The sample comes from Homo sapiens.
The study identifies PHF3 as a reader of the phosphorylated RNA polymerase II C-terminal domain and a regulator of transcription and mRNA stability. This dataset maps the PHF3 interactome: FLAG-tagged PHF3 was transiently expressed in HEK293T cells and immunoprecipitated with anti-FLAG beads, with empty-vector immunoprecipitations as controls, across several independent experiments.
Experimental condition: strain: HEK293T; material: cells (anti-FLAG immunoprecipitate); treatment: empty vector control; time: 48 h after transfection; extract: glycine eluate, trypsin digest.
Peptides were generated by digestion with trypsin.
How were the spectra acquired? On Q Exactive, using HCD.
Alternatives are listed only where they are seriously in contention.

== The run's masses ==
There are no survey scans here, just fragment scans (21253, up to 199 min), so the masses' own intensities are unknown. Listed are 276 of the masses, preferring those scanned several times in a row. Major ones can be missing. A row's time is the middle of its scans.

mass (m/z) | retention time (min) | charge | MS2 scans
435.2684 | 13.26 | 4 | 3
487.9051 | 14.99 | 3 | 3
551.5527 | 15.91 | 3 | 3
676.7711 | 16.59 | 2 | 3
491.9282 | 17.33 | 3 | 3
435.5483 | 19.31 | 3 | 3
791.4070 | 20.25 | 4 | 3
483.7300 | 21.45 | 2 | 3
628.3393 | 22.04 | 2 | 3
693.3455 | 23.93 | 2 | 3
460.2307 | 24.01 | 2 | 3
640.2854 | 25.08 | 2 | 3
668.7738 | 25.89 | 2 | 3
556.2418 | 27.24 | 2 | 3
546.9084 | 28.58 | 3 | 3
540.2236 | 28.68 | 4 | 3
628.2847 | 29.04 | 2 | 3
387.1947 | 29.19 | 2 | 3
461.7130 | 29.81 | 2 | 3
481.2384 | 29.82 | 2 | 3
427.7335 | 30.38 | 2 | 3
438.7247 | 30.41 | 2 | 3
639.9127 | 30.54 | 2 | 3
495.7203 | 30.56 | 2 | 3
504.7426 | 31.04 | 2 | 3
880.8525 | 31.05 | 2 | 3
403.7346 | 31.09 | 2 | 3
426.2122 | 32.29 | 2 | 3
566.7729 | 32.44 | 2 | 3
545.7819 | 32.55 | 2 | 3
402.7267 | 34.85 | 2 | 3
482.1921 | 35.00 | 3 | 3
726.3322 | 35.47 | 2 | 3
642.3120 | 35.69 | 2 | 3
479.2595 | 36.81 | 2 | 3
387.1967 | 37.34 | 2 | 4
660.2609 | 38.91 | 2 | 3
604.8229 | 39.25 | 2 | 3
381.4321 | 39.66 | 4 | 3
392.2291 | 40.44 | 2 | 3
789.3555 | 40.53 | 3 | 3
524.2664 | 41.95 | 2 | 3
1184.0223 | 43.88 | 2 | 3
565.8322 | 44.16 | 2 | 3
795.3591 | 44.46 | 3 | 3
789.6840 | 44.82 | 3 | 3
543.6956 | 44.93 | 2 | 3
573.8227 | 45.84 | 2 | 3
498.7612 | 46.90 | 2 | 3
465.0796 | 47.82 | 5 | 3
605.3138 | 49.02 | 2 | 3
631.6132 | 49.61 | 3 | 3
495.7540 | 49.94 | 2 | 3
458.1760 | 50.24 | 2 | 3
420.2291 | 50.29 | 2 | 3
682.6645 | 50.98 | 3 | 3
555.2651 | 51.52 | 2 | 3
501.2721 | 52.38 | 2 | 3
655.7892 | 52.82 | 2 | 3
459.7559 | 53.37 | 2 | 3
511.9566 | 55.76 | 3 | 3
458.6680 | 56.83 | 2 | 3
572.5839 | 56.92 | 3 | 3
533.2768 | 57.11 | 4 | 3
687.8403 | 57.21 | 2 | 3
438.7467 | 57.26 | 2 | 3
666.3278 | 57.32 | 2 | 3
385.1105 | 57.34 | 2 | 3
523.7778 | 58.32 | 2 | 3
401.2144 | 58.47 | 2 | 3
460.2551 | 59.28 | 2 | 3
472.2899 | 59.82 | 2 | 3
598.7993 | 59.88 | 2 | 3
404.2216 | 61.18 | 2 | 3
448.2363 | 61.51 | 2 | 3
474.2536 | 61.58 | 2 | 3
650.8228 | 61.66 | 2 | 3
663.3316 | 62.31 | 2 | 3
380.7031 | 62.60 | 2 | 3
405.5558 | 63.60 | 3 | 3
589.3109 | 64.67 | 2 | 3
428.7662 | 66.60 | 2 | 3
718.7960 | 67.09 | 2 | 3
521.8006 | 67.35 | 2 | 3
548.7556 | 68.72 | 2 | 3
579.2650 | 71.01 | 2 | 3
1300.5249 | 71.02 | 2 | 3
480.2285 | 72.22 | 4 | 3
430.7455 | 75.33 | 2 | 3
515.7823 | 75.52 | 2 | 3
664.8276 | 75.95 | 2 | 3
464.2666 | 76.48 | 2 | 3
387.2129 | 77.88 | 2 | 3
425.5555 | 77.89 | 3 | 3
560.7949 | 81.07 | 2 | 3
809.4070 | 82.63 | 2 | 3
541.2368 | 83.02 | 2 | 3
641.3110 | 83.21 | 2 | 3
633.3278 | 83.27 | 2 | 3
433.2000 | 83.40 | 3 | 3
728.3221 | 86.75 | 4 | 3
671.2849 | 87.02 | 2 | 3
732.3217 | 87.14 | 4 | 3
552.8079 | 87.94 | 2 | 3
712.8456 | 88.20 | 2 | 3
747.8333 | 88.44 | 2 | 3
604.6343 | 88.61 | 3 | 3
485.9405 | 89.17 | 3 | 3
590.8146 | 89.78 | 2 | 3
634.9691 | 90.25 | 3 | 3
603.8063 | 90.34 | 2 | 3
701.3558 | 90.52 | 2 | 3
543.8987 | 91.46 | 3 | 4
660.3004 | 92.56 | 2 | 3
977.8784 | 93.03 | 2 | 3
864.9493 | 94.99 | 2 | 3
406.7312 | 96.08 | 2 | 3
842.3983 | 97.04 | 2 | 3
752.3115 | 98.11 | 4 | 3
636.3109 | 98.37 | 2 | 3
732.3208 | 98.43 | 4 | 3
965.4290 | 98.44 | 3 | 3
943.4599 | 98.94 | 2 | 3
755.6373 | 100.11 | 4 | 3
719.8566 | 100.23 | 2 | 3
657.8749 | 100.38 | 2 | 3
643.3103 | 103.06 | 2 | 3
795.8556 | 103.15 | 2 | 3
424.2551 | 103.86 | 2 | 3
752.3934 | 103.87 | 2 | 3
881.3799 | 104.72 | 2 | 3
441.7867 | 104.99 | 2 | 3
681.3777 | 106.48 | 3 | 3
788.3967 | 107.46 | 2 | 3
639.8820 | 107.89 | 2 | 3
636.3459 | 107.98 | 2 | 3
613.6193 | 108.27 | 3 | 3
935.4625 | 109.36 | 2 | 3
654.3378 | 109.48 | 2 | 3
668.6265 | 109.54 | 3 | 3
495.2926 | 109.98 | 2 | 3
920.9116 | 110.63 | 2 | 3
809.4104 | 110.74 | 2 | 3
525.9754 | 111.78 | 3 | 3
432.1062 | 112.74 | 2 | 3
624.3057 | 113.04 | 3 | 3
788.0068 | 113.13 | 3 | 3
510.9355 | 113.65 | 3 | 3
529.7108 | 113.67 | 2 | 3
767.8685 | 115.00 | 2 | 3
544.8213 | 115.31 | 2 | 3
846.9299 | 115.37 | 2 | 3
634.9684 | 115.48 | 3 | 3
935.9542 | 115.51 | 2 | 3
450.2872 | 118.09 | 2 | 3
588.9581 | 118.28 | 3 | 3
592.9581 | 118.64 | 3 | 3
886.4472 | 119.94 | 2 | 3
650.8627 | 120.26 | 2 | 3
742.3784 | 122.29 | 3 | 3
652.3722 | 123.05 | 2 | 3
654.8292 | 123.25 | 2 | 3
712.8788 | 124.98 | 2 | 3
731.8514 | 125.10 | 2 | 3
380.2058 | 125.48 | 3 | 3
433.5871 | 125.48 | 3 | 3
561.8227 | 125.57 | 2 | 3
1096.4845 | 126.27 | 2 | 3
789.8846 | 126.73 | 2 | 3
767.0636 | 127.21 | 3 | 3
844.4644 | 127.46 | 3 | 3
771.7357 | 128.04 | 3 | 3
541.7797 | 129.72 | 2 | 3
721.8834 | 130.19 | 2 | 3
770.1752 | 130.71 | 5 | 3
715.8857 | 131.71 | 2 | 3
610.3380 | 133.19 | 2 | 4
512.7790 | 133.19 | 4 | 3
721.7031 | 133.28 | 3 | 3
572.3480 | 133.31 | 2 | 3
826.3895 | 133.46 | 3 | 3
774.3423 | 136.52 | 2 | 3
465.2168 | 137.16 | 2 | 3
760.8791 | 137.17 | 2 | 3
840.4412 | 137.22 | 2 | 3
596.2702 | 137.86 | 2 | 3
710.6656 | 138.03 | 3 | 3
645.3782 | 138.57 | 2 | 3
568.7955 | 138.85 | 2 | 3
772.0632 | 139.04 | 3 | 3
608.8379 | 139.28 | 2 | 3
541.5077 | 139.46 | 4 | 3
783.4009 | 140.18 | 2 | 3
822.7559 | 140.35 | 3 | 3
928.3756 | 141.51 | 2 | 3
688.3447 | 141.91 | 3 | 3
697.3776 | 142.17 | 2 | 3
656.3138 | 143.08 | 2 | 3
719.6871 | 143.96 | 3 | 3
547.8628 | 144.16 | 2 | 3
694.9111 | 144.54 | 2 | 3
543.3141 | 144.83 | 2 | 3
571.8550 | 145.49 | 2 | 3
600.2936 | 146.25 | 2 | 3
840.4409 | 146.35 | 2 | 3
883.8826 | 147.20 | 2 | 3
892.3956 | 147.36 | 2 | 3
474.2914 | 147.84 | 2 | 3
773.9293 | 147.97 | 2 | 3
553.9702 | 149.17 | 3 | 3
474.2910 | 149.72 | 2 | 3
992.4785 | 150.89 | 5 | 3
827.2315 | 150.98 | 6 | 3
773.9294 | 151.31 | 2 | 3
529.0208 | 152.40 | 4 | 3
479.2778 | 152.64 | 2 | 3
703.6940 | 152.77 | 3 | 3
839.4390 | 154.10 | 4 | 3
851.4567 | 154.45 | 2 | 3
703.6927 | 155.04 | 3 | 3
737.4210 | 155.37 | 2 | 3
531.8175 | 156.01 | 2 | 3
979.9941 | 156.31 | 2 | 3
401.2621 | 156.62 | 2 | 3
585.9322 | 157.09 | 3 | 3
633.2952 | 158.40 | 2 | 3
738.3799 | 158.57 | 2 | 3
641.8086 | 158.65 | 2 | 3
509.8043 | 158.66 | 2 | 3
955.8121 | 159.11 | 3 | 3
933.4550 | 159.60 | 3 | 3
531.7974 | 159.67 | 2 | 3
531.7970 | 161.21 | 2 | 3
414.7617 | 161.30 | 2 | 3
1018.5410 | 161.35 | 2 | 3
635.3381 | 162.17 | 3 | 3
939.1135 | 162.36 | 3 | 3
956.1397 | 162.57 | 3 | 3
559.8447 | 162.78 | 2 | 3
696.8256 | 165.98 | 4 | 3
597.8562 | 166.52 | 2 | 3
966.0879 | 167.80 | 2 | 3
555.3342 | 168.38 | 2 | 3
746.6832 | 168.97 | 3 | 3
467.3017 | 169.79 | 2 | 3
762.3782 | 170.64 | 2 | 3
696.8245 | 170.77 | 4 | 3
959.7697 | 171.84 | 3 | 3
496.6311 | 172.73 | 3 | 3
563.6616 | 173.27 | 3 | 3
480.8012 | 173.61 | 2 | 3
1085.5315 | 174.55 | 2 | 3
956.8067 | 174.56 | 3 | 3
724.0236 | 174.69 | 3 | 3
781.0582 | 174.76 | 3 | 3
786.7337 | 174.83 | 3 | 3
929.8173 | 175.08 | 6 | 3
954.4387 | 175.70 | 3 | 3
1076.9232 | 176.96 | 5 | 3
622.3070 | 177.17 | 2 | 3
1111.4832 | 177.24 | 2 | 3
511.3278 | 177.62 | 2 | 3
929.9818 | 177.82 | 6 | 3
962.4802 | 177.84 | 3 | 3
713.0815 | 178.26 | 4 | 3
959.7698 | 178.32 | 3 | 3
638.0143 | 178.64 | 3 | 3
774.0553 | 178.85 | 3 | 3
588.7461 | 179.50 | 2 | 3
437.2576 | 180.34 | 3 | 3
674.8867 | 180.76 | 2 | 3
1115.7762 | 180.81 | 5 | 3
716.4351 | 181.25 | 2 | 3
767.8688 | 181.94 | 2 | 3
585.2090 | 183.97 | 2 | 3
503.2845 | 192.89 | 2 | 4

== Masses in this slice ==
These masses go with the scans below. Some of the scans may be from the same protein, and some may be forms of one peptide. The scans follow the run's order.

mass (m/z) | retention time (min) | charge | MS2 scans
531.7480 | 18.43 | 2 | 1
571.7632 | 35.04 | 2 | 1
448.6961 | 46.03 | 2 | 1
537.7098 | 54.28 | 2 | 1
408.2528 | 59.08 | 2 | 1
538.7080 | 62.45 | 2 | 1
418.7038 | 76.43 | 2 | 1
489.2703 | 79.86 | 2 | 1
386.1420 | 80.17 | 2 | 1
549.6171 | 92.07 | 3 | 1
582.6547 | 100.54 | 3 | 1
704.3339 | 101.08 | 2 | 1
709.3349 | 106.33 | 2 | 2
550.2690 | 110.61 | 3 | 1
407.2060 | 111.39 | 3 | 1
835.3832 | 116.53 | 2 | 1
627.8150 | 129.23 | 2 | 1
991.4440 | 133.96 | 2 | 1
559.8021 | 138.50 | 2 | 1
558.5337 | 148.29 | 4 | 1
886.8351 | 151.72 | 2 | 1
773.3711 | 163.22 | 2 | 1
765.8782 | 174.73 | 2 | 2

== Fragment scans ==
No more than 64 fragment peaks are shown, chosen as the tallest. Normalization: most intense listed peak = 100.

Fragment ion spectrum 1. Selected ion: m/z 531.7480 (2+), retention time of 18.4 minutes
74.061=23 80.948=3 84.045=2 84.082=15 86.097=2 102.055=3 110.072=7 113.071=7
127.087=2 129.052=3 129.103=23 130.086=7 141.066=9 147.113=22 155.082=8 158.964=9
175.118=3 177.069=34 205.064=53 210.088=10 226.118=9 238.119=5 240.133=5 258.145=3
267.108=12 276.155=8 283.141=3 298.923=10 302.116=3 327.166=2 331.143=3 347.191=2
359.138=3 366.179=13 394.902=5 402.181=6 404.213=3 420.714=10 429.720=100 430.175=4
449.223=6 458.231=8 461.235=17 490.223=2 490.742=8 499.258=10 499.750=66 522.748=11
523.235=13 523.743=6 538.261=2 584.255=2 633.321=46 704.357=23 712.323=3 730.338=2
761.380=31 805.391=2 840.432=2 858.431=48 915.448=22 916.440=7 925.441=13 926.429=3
Annotation:
mz,ion
147.113,y1 +K
276.155,y2 +E
347.191,y3 +A
404.213,y4 +G
461.235,y5 +G
633.321,y7 +TA
704.357,y8 +A
761.380,y9 +G
858.431,y10 +P
429.720,y10^2+
915.448,y11 +G
458.231,y11^2+
205.064,b2 +M(ox)G
302.116,b3 +P
359.138,b4 +G
430.175,b5 +A
129.103,y1-H2O
130.086,y1-NH3
258.145,y2-H2O
420.714,y10-H2O^2+
449.223,y11-H2O^2+
141.066,b2-CH4SO
238.119,b3-CH4SO
366.179,b5-CH4SO
538.261,b7-CH4SO
584.255,b7-H2O
177.069,a2
331.143,a4
402.181,a5
499.750,precursor-CH4SO^2+
522.748,precursor-H2O^2+
523.235,precursor-NH3^2+
127.087,int GP-CO
155.082,int GP
226.118,int PGA
283.141,int GPGA
327.166,int PGAT
74.061,imm T
84.045,imm E-H2O
84.082,imm K-NH3
102.055,imm E
Peptide call: M(ox)GPGATAGGAEK (99%)
Protein: Ras-related protein Rab-1A (RAB1A, P62820)

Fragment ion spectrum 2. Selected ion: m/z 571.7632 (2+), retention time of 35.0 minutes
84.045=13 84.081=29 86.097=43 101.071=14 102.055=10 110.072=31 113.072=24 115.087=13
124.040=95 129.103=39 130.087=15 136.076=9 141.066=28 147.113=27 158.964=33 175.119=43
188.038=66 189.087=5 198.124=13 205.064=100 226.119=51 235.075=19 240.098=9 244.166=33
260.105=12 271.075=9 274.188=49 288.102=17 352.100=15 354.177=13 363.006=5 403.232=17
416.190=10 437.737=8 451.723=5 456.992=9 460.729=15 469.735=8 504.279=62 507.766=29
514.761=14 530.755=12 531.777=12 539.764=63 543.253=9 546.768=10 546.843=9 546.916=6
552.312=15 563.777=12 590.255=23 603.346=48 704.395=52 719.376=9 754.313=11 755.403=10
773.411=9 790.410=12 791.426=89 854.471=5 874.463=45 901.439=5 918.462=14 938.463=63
Annotation:
mz,ion
175.119,y1 +R
274.188,y2 +V
403.232,y3 +E
504.279,y4 +T
603.346,y5 +V
704.395,y6 +T
791.426,y7 +S
938.463,y8 +M(ox)
469.735,y8^2+
543.253,y9^2+ +M(ox)
205.064,b2 +GM(ox)
352.100,b3 +M(ox)
773.411,y7-H2O
874.463,y8-CH4SO
437.737,y8-CH4SO^2+
460.729,y8-H2O^2+
141.066,b2-CH4SO
288.102,b3-CH4SO
539.764,precursor-CH4SO^2+
84.045,imm E-H2O
102.055,imm E
Peptide call: GM(ox)M(ox)STVTEVR (99%)
Protein: Proteasome adapter and scaffold protein ECM29 (ECPAS, Q5VYK3)

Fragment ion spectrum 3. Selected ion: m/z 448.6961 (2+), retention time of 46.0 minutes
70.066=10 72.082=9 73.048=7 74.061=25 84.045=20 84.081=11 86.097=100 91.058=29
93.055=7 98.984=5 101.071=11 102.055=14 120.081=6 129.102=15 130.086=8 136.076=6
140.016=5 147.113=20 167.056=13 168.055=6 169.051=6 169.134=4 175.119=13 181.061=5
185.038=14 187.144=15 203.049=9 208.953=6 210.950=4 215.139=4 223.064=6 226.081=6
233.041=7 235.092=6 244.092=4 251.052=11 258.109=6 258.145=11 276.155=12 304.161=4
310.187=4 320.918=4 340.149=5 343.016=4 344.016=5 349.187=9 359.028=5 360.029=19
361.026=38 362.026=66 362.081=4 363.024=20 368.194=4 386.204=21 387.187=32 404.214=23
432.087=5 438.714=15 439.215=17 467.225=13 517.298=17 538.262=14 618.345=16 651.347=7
Annotation:
mz,ion
147.113,y1 +K
276.155,y2 +E
404.214,y3 +Q
517.298,y4 +I
618.345,y5 +T
129.102,y1-H2O
130.086,y1-NH3
258.145,y2-H2O
386.204,y3-H2O
387.187,y3-NH3
362.081,b3-H2O
102.055,a1
251.052,a2
74.061,imm T
84.045,imm E-H2O
84.081,imm K-NH3
86.097,imm L/I
101.071,imm Q
Peptide call: EC(mmts)TIQEK (99%)
Protein: PHD finger-like domain-containing protein 5A (PHF5A, Q7RTV0)

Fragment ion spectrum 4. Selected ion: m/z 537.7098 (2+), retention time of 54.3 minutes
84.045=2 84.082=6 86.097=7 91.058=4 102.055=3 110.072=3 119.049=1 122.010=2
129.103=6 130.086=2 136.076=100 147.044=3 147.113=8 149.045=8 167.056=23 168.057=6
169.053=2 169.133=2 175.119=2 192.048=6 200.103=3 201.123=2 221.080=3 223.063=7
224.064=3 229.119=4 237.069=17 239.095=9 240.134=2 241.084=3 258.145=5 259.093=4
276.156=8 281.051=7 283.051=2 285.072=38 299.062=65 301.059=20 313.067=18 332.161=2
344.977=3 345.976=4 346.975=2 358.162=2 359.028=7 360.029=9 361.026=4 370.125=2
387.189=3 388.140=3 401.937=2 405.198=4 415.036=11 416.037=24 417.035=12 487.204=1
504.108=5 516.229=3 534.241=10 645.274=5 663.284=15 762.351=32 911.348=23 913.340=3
Annotation:
mz,ion
147.113,y1 +K
276.156,y2 +E
405.198,y3 +E
534.241,y4 +E
663.284,y5 +E
762.351,y6 +V
911.348,y7 +C(mmts)
313.067,b2 +YC(mmts)
129.103,y1-H2O
130.086,y1-NH3
258.145,y2-H2O
387.189,y3-H2O
516.229,y4-H2O
645.274,y5-H2O
285.072,a2
201.123,int VE-CO
229.119,int VE
241.084,int EE-H2O
259.093,int EE
358.162,int VEE
487.204,int VEEE
84.045,imm E-H2O
84.082,imm K-NH3
102.055,imm E
136.076,imm Y
Peptide call: YC(mmts)VEEEEK (99%)
Protein: General transcription factor II-I (GTF2I, P78347)

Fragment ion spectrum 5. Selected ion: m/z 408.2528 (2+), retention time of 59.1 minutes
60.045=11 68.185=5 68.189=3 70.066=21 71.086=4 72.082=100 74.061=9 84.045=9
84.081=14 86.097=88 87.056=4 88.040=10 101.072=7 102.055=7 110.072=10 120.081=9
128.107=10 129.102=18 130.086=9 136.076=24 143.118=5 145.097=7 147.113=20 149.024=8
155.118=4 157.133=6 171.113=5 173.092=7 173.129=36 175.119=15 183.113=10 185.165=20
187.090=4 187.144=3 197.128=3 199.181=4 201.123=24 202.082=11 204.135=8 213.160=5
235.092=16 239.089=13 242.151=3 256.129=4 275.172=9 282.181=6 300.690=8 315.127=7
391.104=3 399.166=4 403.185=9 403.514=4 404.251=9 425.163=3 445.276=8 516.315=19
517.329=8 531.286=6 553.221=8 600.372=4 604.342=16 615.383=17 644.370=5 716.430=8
Annotation:
mz,ion
147.113,y1 +K
204.135,y2 +G
275.172,y3 +A
445.276,y5 +GL
516.315,y6 +A
615.383,y7 +V
716.430,y8 +T
201.123,b2 +VT
129.102,y1-H2O
130.086,y1-NH3
183.113,b2-H2O
282.181,b3-H2O
173.129,a2
143.118,int VA-CO
171.113,int VA
242.151,int AGL
72.082,imm V
74.061,imm T
84.081,imm K-NH3
86.097,imm L/I
Peptide call: VTVAGLAGK (99%)
Protein: Parkinson disease protein 7 (PARK7, Q99497)

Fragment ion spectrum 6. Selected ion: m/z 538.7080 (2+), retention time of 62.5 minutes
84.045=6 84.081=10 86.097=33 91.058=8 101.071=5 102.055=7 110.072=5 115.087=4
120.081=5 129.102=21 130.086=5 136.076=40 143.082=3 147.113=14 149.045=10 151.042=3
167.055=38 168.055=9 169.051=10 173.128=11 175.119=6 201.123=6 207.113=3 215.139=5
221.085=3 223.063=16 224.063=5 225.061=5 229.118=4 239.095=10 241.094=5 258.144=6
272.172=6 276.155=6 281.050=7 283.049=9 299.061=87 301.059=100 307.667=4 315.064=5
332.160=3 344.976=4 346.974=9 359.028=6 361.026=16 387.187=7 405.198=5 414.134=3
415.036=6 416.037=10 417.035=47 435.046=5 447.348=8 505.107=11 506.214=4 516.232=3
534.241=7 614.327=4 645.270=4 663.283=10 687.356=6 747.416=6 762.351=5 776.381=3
Relative to scan 4, this peptide measures about 2.00 Da heavier. Shared peaks include scan 4's y1, y2, y3, y4, y5 and y6. Moved by the same mass: scan 4's b2 to 315.064.
Annotation:
mz,ion
147.113,y1 +K
276.155,y2 +E
405.198,y3 +E
534.241,y4 +E
663.283,y5 +E
762.351,y6 +V
315.064,b2 +YC(triox)
414.134,b3 +V
129.102,y1-H2O
130.086,y1-NH3
258.144,y2-H2O
387.187,y3-H2O
516.232,y4-H2O
645.270,y5-H2O
84.045,imm E-H2O
84.081,imm K-NH3
102.055,imm E
136.076,imm Y
Peptide call: YC(triox)VEEEEK (75%)
Protein: General transcription factor II-I (GTF2I, P78347), if the peptide is right

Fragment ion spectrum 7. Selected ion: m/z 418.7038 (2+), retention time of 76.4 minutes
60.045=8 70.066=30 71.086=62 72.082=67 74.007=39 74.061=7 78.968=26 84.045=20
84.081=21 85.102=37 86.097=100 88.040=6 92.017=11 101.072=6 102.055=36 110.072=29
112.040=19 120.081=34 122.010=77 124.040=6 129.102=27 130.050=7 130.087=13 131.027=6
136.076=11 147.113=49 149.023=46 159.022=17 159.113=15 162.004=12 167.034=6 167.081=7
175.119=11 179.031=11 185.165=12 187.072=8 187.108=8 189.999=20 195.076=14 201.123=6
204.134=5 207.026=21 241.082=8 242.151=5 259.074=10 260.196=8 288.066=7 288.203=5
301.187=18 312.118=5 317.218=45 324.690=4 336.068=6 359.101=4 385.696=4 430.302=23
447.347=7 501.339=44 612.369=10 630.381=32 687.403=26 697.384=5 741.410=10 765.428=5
Annotation:
mz,ion
147.113,y1 +K
260.196,y2 +L
317.218,y3 +G
430.302,y4 +L
501.339,y5 +A
630.381,y6 +E
687.403,y7 +G
207.026,b2 +C(mmts)G
336.068,b3 +E
129.102,y1-H2O
130.087,y1-NH3
612.369,y6-H2O
122.010,a1
179.031,a2
242.151,int ALG
84.045,imm E-H2O
84.081,imm K-NH3
86.097,imm L/I
102.055,imm E
Peptide call: C(mmts)GEALGLK (99%)
Protein: General transcription factor II-I (GTF2I, P78347)

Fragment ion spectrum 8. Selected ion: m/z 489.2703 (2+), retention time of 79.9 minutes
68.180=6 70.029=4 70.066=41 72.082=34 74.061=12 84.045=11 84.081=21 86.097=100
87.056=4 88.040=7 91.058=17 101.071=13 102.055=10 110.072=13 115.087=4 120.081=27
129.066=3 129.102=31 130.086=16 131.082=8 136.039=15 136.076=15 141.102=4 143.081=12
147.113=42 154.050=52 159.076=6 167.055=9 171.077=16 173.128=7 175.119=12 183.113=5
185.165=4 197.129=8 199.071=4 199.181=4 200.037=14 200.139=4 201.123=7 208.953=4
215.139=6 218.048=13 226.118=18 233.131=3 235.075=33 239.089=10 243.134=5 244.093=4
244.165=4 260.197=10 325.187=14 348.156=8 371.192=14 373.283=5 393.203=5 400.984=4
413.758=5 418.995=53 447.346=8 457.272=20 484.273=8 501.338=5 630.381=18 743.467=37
Annotation:
mz,ion
147.113,y1 +K
260.197,y2 +I
373.283,y3 +L
501.338,y4 +Q
630.381,y5 +E
743.467,y6 +I
235.075,b2 +SM(ox)
348.156,b3 +I
129.102,y1-H2O
130.086,y1-NH3
171.077,b2-CH4SO
457.272,precursor-CH4SO^2+
371.192,int IEQ
484.273,int IEQL
84.045,imm E-H2O
84.081,imm K-NH3
86.097,imm L/I
101.071,imm Q
102.055,imm E
Peptide call: SM(ox)IEQLIK (99%)
Protein: Proteasome adapter and scaffold protein ECM29 (ECPAS, Q5VYK3)

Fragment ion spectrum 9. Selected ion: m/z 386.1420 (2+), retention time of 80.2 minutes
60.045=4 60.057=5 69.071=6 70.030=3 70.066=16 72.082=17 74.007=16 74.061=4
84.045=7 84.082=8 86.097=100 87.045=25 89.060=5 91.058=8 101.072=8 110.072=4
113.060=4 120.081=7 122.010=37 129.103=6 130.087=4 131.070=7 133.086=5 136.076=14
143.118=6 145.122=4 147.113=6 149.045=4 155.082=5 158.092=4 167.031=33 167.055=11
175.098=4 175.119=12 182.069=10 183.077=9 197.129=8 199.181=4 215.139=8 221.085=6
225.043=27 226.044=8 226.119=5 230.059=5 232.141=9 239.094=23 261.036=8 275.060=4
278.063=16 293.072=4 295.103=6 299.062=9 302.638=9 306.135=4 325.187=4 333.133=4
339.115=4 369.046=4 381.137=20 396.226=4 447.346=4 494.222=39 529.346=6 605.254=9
Annotation:
mz,ion
175.119,y1 +R
494.222,y4 +C(mmts)GI
278.063,b3 +C(mmts)AG
158.092,y1-NH3
605.254,y6-NH3
122.010,a1
86.097,imm L/I
Peptide call: C(mmts)AGC(mmts)GIR (55%)
Protein: Run domain Beclin-1-interacting and cysteine-rich domain-containing protein (RUBCN, Q92622), if the peptide is right

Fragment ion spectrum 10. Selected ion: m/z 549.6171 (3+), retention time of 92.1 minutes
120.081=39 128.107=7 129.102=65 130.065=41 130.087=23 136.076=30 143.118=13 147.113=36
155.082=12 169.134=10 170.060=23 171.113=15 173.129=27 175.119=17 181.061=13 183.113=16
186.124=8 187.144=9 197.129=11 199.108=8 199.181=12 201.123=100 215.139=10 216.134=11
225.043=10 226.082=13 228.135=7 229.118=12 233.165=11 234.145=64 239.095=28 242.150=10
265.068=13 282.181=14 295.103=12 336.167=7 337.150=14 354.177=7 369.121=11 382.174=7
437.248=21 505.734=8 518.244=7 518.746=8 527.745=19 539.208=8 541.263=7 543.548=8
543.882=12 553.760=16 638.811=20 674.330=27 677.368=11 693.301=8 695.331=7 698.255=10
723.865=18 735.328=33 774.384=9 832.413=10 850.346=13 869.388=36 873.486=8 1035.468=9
Annotation:
mz,ion
175.119,y1 +R
539.208,y4 +QC(mmts)S
735.328,y6 +PV
850.346,y7 +D
1035.468,y9 +GK
518.244,y9^2+
553.760,y10^2+ +A
638.811,y12^2+ +GL
674.330,y13^2+ +A
723.865,y14^2+ +V
774.384,y15^2+ +T
201.123,b2 +VT
183.113,b2-H2O
282.181,b3-H2O
173.129,a2
228.135,int VAG
242.150,int AGL
518.746,y9^2+ isotope
Peptide call: VTVAGLAGKDPVQC(mmts)SR (99%)
Protein: Parkinson disease protein 7 (PARK7, Q99497)

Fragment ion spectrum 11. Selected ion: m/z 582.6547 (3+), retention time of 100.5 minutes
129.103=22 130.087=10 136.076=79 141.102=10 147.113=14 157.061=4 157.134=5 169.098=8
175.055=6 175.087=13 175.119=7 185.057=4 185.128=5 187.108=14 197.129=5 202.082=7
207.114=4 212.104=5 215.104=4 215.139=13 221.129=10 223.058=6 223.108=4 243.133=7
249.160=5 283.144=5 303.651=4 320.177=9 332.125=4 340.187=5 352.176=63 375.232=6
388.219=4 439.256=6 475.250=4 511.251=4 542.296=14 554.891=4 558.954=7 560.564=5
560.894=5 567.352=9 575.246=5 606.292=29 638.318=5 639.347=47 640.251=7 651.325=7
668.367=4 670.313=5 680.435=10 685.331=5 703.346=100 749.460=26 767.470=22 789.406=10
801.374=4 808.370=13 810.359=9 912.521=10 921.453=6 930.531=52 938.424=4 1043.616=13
Annotation:
mz,ion
147.113,y1 +K
606.292,y6
303.651,y6^2+
703.346,y7 +P
352.176,y7^2+
567.352,b5
680.435,b6 +I
767.470,b7 +S
930.531,b8 +Y
1043.616,b9 +L
129.103,y1-H2O
130.087,y1-NH3
388.219,y4-CH4SO
542.296,y6-CH4SO
639.347,y7-CH4SO
685.331,y7-H2O
320.177,y7-CH4SO^2+
169.098,b3-H2O^2+
749.460,b7-H2O
375.232,b7-H2O^2+
912.521,b8-H2O
215.139,int EL-CO
243.133,int EL
340.187,int PEL
439.256,int PELV
136.076,imm Y
Peptide call: KPELVISYLPPGM(ox)ASK (90%)
Protein: General transcription factor II-I (GTF2I, P78347)

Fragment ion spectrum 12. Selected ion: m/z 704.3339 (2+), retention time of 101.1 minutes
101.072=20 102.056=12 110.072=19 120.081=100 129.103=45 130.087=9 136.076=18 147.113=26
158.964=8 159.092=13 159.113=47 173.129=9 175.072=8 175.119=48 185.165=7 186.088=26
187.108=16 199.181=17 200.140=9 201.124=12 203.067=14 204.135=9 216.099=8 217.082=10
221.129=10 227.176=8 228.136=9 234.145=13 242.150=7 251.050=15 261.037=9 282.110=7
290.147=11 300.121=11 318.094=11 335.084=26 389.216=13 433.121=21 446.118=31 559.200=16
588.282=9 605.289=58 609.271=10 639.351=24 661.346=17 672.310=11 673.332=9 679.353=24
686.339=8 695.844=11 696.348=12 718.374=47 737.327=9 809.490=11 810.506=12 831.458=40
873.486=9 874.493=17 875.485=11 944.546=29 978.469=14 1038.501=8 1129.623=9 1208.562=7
Annotation:
mz,ion
147.113,y1 +K
389.216,y3 +NQ
605.289,y5 +SE
718.374,y6 +I
831.458,y7 +L
944.546,y8 +L
1129.623,y10 +GQ
129.103,y1-H2O
130.087,y1-NH3
261.037,b2-H2O
446.118,b4-H2O
559.200,b5-H2O
102.056,a1
251.050,a2
335.084,int C(mmts)GQ
101.072,imm Q
Peptide call: EC(mmts)GQLLISENQK (99%)
Protein: PHD finger protein 6 (PHF6, Q8IWS0)

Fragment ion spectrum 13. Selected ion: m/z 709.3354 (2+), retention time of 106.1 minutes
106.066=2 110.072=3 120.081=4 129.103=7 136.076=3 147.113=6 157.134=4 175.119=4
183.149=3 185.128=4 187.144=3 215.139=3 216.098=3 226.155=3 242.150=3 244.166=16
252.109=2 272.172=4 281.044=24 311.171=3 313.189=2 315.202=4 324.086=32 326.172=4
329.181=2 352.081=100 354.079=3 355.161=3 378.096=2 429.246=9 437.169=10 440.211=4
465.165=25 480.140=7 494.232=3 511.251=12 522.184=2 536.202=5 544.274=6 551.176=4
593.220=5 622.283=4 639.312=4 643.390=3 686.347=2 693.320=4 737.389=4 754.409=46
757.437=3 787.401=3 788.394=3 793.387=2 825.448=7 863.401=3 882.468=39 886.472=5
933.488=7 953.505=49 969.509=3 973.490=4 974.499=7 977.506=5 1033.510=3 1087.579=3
Annotation:
mz,ion
147.113,y1 +K
244.166,y2 +P
315.202,y3 +A
429.246,y4 +N
544.274,y5 +D
754.409,y7 +PL
825.448,y8 +A
882.468,y9 +G
953.505,y10 +A
281.044,b2 +C(triox)E
352.081,b3 +A
465.165,b4 +L
536.202,b5 +A
593.220,b6 +G
129.103,y1-H2O
226.155,y2-H2O
737.389,y7-NH3
324.086,a3
437.169,a4
157.134,int AL-CO
185.128,int AL
242.150,int LAG
313.189,int ALAG
326.172,int PLD
440.211,int PLDN
511.251,int PLDNA
Peptide call: C(triox)EALAGAPLDNAPK (85%)
Protein: Large ribosomal subunit protein bL12m (MRPL12, P52815)

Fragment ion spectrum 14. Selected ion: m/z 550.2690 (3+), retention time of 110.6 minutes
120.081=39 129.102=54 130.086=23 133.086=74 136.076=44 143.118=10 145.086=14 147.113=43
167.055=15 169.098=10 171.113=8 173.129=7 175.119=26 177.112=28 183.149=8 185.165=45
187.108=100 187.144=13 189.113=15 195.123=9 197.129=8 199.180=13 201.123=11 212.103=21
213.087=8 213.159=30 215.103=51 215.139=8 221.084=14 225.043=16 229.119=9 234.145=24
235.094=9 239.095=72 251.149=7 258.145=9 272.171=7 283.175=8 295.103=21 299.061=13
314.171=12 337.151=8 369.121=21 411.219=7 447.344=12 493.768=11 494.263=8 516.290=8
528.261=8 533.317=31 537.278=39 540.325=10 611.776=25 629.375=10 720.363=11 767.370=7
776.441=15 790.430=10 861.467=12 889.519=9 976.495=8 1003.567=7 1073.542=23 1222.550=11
Annotation:
mz,ion
147.113,y1 +K
790.430,y7
861.467,y8 +A
976.495,y9 +D
1073.542,y10 +P
537.278,y10^2+
1222.550,y11 +C(mmts)
611.776,y11^2+
215.103,b2 +DV
314.171,b3 +V
129.102,y1-H2O
130.086,y1-NH3
187.108,a2
Peptide call: DVVIC(mmts)PDASLEDAKK (99%)
Protein: Parkinson disease protein 7 (PARK7, Q99497)

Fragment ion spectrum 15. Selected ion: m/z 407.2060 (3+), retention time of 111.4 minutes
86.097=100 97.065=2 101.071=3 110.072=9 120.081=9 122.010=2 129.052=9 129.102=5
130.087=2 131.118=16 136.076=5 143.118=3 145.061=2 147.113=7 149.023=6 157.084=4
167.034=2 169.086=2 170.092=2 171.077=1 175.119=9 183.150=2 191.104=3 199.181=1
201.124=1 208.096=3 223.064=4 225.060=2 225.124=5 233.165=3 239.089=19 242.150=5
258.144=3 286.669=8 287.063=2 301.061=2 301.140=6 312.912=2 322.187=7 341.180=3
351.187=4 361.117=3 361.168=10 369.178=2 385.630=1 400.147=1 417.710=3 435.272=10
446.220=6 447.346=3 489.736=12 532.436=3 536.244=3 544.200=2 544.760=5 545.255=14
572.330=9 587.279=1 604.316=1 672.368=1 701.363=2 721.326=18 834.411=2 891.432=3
Annotation:
mz,ion
175.119,y1 +R
322.187,y2 +F
435.272,y3 +L
572.330,y4 +H
286.669,y4^2+
721.326,y5 +C(mmts)
361.168,y5^2+
834.411,y6 +I
417.710,y6^2+
891.432,y7 +G
446.220,y7^2+
489.736,y8^2+ +S
242.150,b2 +LQ
544.760,y9-H2O^2+
545.255,y9-NH3^2+
225.124,b2-NH3
369.178,b4-NH3
145.061,int SG
258.144,int SGI
287.063,int C(mmts)H
400.147,int IC(mmts)H
86.097,imm L/I
101.071,imm Q
110.072,imm H
120.081,imm F
Peptide call: LQSGIC(mmts)HLFR (99%)
Protein: Aspartate--tRNA ligase, cytoplasmic (DARS1, P14868)

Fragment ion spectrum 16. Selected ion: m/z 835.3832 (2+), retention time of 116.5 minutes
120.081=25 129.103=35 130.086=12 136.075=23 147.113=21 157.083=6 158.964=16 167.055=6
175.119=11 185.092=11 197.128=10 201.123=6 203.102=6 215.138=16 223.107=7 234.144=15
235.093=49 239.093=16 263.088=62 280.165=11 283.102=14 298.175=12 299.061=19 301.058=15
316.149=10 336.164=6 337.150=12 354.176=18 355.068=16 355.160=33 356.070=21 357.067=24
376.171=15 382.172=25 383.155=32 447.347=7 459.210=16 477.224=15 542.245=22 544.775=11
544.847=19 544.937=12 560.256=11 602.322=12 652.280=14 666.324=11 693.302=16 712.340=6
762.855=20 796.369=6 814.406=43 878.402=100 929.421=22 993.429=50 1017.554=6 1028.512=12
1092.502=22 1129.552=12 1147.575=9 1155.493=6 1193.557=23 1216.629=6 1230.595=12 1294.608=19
Annotation:
mz,ion
175.119,y1 +R
666.324,y6
878.402,y8 +PD
993.429,y9 +D
1092.502,y10 +V
1193.557,y11 +T
1294.608,y12 +T
263.088,b2 +C(mmts)I
376.171,b3 +L
477.224,b4 +T
602.322,y6-CH4SO
382.172,y7-H2O^2+
814.406,y8-CH4SO
1129.552,y11-CH4SO
1230.595,y12-CH4SO
459.210,b4-H2O
560.256,b5-H2O
235.093,a2
316.149,int TVD
Peptide call: C(mmts)ILTTVDPDTGVM(ox)SR (99%)
Protein: Mitochondrial amidoxime-reducing component 1 (MTARC1, Q5VT66)

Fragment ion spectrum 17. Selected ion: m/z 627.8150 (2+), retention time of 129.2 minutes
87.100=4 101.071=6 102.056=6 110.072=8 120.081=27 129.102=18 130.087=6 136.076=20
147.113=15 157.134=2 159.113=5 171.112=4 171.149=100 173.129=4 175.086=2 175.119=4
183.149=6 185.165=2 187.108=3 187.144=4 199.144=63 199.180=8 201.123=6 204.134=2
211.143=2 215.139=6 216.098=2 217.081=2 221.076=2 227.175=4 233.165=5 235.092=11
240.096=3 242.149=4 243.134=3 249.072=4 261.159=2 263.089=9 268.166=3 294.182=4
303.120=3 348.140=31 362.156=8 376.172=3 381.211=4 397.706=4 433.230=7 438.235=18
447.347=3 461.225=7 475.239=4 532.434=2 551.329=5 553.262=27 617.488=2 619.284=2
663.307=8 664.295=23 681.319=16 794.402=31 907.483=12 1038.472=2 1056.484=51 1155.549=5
Annotation:
mz,ion
147.113,y1 +K
294.182,y2 +F
381.211,y3 +S
438.235,y4 +G
553.262,y5 +N(deam)
681.319,y6 +Q
794.402,y7 +I
397.706,y7^2+
907.483,y8 +L
1056.484,y9 +C(mmts)
1155.549,y10 +V
199.144,b2 +VV
348.140,b3 +C(mmts)
461.225,b4 +L
129.102,y1-H2O
130.087,y1-NH3
663.307,y6-H2O
664.295,y6-NH3
1038.472,y9-H2O
171.149,a2
433.230,a4
199.180,int LI-CO
221.076,int VC(mmts)-CO
227.175,int LI
235.092,int C(mmts)L-CO
242.149,int IQ
249.072,int VC(mmts)
263.089,int C(mmts)L
362.156,int VC(mmts)L
376.172,int C(mmts)LI
475.239,int VC(mmts)LI
101.071,imm Q
120.081,imm F
Peptide call: VVC(mmts)LIQN(deam)GSFK (99%)
Protein: Signal recognition particle subunit SRP72 (SRP72, O76094)

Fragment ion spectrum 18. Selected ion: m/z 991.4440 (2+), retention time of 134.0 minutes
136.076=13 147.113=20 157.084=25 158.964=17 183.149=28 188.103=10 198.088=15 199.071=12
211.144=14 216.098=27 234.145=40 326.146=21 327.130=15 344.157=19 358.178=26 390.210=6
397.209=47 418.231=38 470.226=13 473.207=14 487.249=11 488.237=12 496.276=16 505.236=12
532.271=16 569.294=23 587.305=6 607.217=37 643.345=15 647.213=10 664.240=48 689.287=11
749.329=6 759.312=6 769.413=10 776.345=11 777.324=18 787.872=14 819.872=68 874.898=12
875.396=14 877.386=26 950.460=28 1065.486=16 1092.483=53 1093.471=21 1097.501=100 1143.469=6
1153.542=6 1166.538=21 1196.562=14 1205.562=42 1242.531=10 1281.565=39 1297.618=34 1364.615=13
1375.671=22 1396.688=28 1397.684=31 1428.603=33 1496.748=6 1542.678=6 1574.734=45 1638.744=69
Annotation:
mz,ion
147.113,y1 +K
234.145,y2 +S
418.231,y4 +PS
532.271,y5 +N
776.345,y7 +ED
877.386,y8 +T
1092.483,y10 +SQ
1205.562,y11 +L
1375.671,y13 +GL
607.217,b5
664.240,b6 +G
777.324,b7 +L
647.213,b6-NH3
759.312,b7-H2O
749.329,a7
327.130,int DNP
Peptide call: (pyro)-QFSNM(ox)GLLSQTEDNPSSK (99%)
Protein: Trinucleotide repeat-containing gene 6B protein (TNRC6B, Q9UPQ9)

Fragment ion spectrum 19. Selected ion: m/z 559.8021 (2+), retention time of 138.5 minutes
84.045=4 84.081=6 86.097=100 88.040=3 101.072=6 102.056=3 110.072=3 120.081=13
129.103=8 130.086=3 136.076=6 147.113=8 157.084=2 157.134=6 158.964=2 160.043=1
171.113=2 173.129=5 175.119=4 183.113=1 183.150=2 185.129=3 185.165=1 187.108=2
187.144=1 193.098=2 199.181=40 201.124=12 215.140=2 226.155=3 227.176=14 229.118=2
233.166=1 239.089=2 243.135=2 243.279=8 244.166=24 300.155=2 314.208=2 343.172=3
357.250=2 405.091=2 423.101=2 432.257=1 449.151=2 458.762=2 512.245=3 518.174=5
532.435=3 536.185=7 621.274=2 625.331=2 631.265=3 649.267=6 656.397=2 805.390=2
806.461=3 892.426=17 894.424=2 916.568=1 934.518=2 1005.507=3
Annotation:
mz,ion
147.113,y1 +K
244.166,y2 +P
357.250,y3 +I
656.397,y6 +GEL
805.390,y7 +C(mmts)
892.426,y8 +S
1005.507,y9 +L
227.176,b2 +IL
314.208,b3 +S
649.267,b6 +C(mmts)GE
129.103,y1-H2O
130.086,y1-NH3
226.155,y2-H2O
199.181,a2
621.274,a6
173.129,int LS-CO
183.113,int LS-H2O
201.124,int LS
215.140,int EL-CO
243.135,int EL
300.155,int GEL
423.101,int SC(mmts)GE
449.151,int C(mmts)GEL
84.045,imm E-H2O
84.081,imm K-NH3
86.097,imm L/I
102.056,imm E
Peptide call: ILSC(mmts)GELIPK (99%)
Protein: Peptidyl-prolyl cis-trans isomerase G (PPIG, Q13427)

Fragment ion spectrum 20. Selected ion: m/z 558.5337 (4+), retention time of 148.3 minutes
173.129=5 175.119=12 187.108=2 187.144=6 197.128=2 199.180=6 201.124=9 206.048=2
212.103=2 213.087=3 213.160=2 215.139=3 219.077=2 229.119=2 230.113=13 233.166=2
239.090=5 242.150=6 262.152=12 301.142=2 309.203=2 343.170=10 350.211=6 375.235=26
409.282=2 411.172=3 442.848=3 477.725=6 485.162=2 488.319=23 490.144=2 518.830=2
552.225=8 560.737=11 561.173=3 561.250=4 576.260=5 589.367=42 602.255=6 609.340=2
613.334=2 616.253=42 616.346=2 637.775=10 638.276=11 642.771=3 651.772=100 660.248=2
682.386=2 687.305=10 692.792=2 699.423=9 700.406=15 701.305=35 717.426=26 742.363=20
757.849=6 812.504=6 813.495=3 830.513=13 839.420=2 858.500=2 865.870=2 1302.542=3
Annotation:
mz,ion
175.119,y1 +R
262.152,y2 +S
375.235,y3 +L
488.319,y4 +L
589.367,y5 +T
717.426,y6 +Q
830.513,y7 +L
742.363,b6
839.420,b7 +P
477.725,b8^2+ +D
552.225,b9^2+ +C(mmts)
616.253,b10^2+ +Q
411.172,b10^3+
1302.542,b11 +A
651.772,b11^2+
701.305,b12^2+ +V
757.849,b13^2+ +L
700.406,y6-NH3
350.211,y6-H2O^2+
812.504,y7-H2O
642.771,b11-H2O^2+
692.792,b12-NH3^2+
173.129,int LS-CO
187.144,int TL-CO
197.128,int TL-H2O
201.124,int LS
212.103,int QT-H2O
213.087,int PD
213.160,int VL
215.139,int TL
230.113,int QT
242.150,int LQ
490.144,int PDC(mmts)Q
660.248,int PDC(mmts)QAV
Peptide call: SYRPTHPDC(mmts)QAVLQTLLSR (99%)
Protein: Trinucleotide repeat-containing gene 6B protein (TNRC6B, Q9UPQ9)

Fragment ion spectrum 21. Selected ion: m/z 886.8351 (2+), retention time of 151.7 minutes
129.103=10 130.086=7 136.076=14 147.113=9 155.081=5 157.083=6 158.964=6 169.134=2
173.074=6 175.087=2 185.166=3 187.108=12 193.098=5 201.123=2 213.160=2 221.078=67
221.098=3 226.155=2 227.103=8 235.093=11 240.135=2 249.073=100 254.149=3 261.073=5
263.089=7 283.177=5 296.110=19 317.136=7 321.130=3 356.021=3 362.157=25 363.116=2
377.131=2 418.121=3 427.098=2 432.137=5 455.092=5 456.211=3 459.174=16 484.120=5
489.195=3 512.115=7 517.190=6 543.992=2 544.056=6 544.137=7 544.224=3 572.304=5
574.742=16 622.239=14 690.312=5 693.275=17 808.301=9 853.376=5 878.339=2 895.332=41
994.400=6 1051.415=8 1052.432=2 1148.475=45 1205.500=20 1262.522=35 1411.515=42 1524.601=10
Annotation:
mz,ion
147.113,y1 +K
296.110,y2 +C(mmts)
459.174,y3 +Y
622.239,y4 +Y
693.275,y5 +A
808.301,y6 +D
895.332,y7 +S
994.400,y8 +V
1051.415,y9 +G
1148.475,y10 +P
574.742,y10^2+
1205.500,y11 +G
1262.522,y12 +G
1411.515,y13 +C(mmts)
1524.601,y14 +I
249.073,b2 +C(mmts)V
362.157,b3 +I
878.339,b9
129.103,y1-H2O
130.086,y1-NH3
489.195,y8-NH3^2+
221.078,a2
155.081,int GP
185.166,int VI-CO
187.108,int VS
213.160,int VI
235.093,int IC(mmts)-CO
254.149,int PGV
263.089,int IC(mmts)
377.131,int IC(mmts)GG
456.211,int PGVSD
136.076,imm Y
Peptide call: C(mmts)VIC(mmts)GGPGVSDAYYC(mmts)K (99%)
Protein: PHD finger-like domain-containing protein 5A (PHF5A, Q7RTV0)

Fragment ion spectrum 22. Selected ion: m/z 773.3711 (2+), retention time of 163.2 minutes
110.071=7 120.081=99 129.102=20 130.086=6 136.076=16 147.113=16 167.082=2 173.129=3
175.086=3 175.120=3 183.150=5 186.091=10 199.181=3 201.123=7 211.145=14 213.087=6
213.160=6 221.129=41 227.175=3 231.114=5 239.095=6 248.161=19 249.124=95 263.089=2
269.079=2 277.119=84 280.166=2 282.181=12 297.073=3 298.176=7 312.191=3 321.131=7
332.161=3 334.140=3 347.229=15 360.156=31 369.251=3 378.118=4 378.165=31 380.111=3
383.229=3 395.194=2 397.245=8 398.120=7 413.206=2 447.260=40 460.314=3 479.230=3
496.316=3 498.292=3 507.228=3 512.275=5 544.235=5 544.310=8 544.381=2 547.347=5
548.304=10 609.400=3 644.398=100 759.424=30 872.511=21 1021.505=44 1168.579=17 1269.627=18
Annotation:
mz,ion
147.113,y1 +K
248.161,y2 +T
347.229,y3 +V
460.314,y4 +L
547.347,y5 +S
644.398,y6 +P
759.424,y7 +D
872.511,y8 +L
1021.505,y9 +C(mmts)
1168.579,y10 +F
1269.627,y11 +T
277.119,b2 +FE
378.165,b3 +T
129.102,y1-H2O
130.086,y1-NH3
360.156,b3-H2O
507.228,b4-H2O
249.124,a2
173.129,int SL-CO
201.123,int SL
213.087,int DP
213.160,int LV
263.089,int C(mmts)L
269.079,int FC(mmts)-CO
280.166,int PSL-H2O
297.073,int FC(mmts)
298.176,int PSL
378.118,int C(mmts)LD
380.111,int TFC(mmts)-H2O
397.245,int PSLV
398.120,int TFC(mmts)
413.206,int LDPS
498.292,int PSLVT
120.081,imm F
Peptide call: FETFC(mmts)LDPSLVTK (99%)
Protein: Signal recognition particle subunit SRP68 (SRP68, Q9UHB9)

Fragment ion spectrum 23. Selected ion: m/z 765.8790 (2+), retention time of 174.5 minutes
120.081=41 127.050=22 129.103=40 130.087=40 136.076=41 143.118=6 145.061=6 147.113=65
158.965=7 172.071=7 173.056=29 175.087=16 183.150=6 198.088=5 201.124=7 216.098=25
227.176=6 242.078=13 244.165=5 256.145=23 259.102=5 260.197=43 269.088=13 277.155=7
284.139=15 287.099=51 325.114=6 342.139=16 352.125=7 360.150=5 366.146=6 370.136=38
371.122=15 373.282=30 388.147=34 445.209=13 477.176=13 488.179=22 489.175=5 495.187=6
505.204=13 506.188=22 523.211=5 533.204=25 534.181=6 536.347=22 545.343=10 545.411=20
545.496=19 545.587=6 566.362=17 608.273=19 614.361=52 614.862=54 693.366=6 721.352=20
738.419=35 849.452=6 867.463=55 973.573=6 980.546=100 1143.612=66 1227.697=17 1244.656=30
Annotation: no ion series assigned
Peptide call: none found

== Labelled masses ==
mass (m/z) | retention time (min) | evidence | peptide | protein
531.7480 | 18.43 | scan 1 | M(ox)GPGATAGGAEK | RAB1A
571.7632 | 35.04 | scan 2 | GM(ox)M(ox)STVTEVR | ECPAS
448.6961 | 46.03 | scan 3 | EC(mmts)TIQEK | PHF5A
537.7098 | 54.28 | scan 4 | YC(mmts)VEEEEK | GTF2I
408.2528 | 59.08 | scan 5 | VTVAGLAGK | PARK7
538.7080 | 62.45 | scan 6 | YC(triox)VEEEEK (uncertain) | GTF2I, if the peptide is right
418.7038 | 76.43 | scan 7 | C(mmts)GEALGLK | GTF2I
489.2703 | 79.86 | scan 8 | SM(ox)IEQLIK | ECPAS
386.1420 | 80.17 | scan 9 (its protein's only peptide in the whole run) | C(mmts)AGC(mmts)GIR (uncertain) | RUBCN, if the peptide is right (rests on one peptide)
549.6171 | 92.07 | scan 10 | VTVAGLAGKDPVQC(mmts)SR | PARK7
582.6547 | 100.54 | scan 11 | KPELVISYLPPGM(ox)ASK | GTF2I
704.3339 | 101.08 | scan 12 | EC(mmts)GQLLISENQK | PHF6
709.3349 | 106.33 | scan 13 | C(triox)EALAGAPLDNAPK | MRPL12
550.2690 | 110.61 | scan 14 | DVVIC(mmts)PDASLEDAKK | PARK7
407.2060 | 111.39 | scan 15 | LQSGIC(mmts)HLFR | DARS1
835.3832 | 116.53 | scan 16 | C(mmts)ILTTVDPDTGVM(ox)SR | MTARC1
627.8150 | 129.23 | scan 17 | VVC(mmts)LIQN(deam)GSFK | SRP72
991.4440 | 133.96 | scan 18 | (pyro)-QFSNM(ox)GLLSQTEDNPSSK | TNRC6B
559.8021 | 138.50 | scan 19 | ILSC(mmts)GELIPK | PPIG
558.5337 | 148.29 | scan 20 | SYRPTHPDC(mmts)QAVLQTLLSR | TNRC6B
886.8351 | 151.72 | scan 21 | C(mmts)VIC(mmts)GGPGVSDAYYC(mmts)K | PHF5A
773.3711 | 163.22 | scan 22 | FETFC(mmts)LDPSLVTK | SRP68
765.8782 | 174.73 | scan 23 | unlabelled | -

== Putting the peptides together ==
- Scans 2 and 8: 2 peptides of Proteasome adapter and scaffold protein ECM29 (ECPAS, Q5VYK3). These scans cover residues 731-738 and 1262-1271 of its 1845 residues.
- Scans 3 and 21: 2 peptides of PHD finger-like domain-containing protein 5A (PHF5A, Q7RTV0). These scans cover residues 58-80 of its 110 residues.
- Scans 4, 7 and 11: 3 peptides of General transcription factor II-I (GTF2I, P78347). These scans cover residues 79-86, 645-660 and 745-752 of its 998 residues. Scan 6 may belong here too.
- Scans 5, 10 and 14: 3 peptides of Parkinson disease protein 7 (PARK7, Q99497). These scans cover residues 33-63 of its 189 residues.
- Scans 18 and 20: 2 peptides of Trinucleotide repeat-containing gene 6B protein (TNRC6B, Q9UPQ9). These scans cover residues 592-610 and 1065-1082 of its 1833 residues.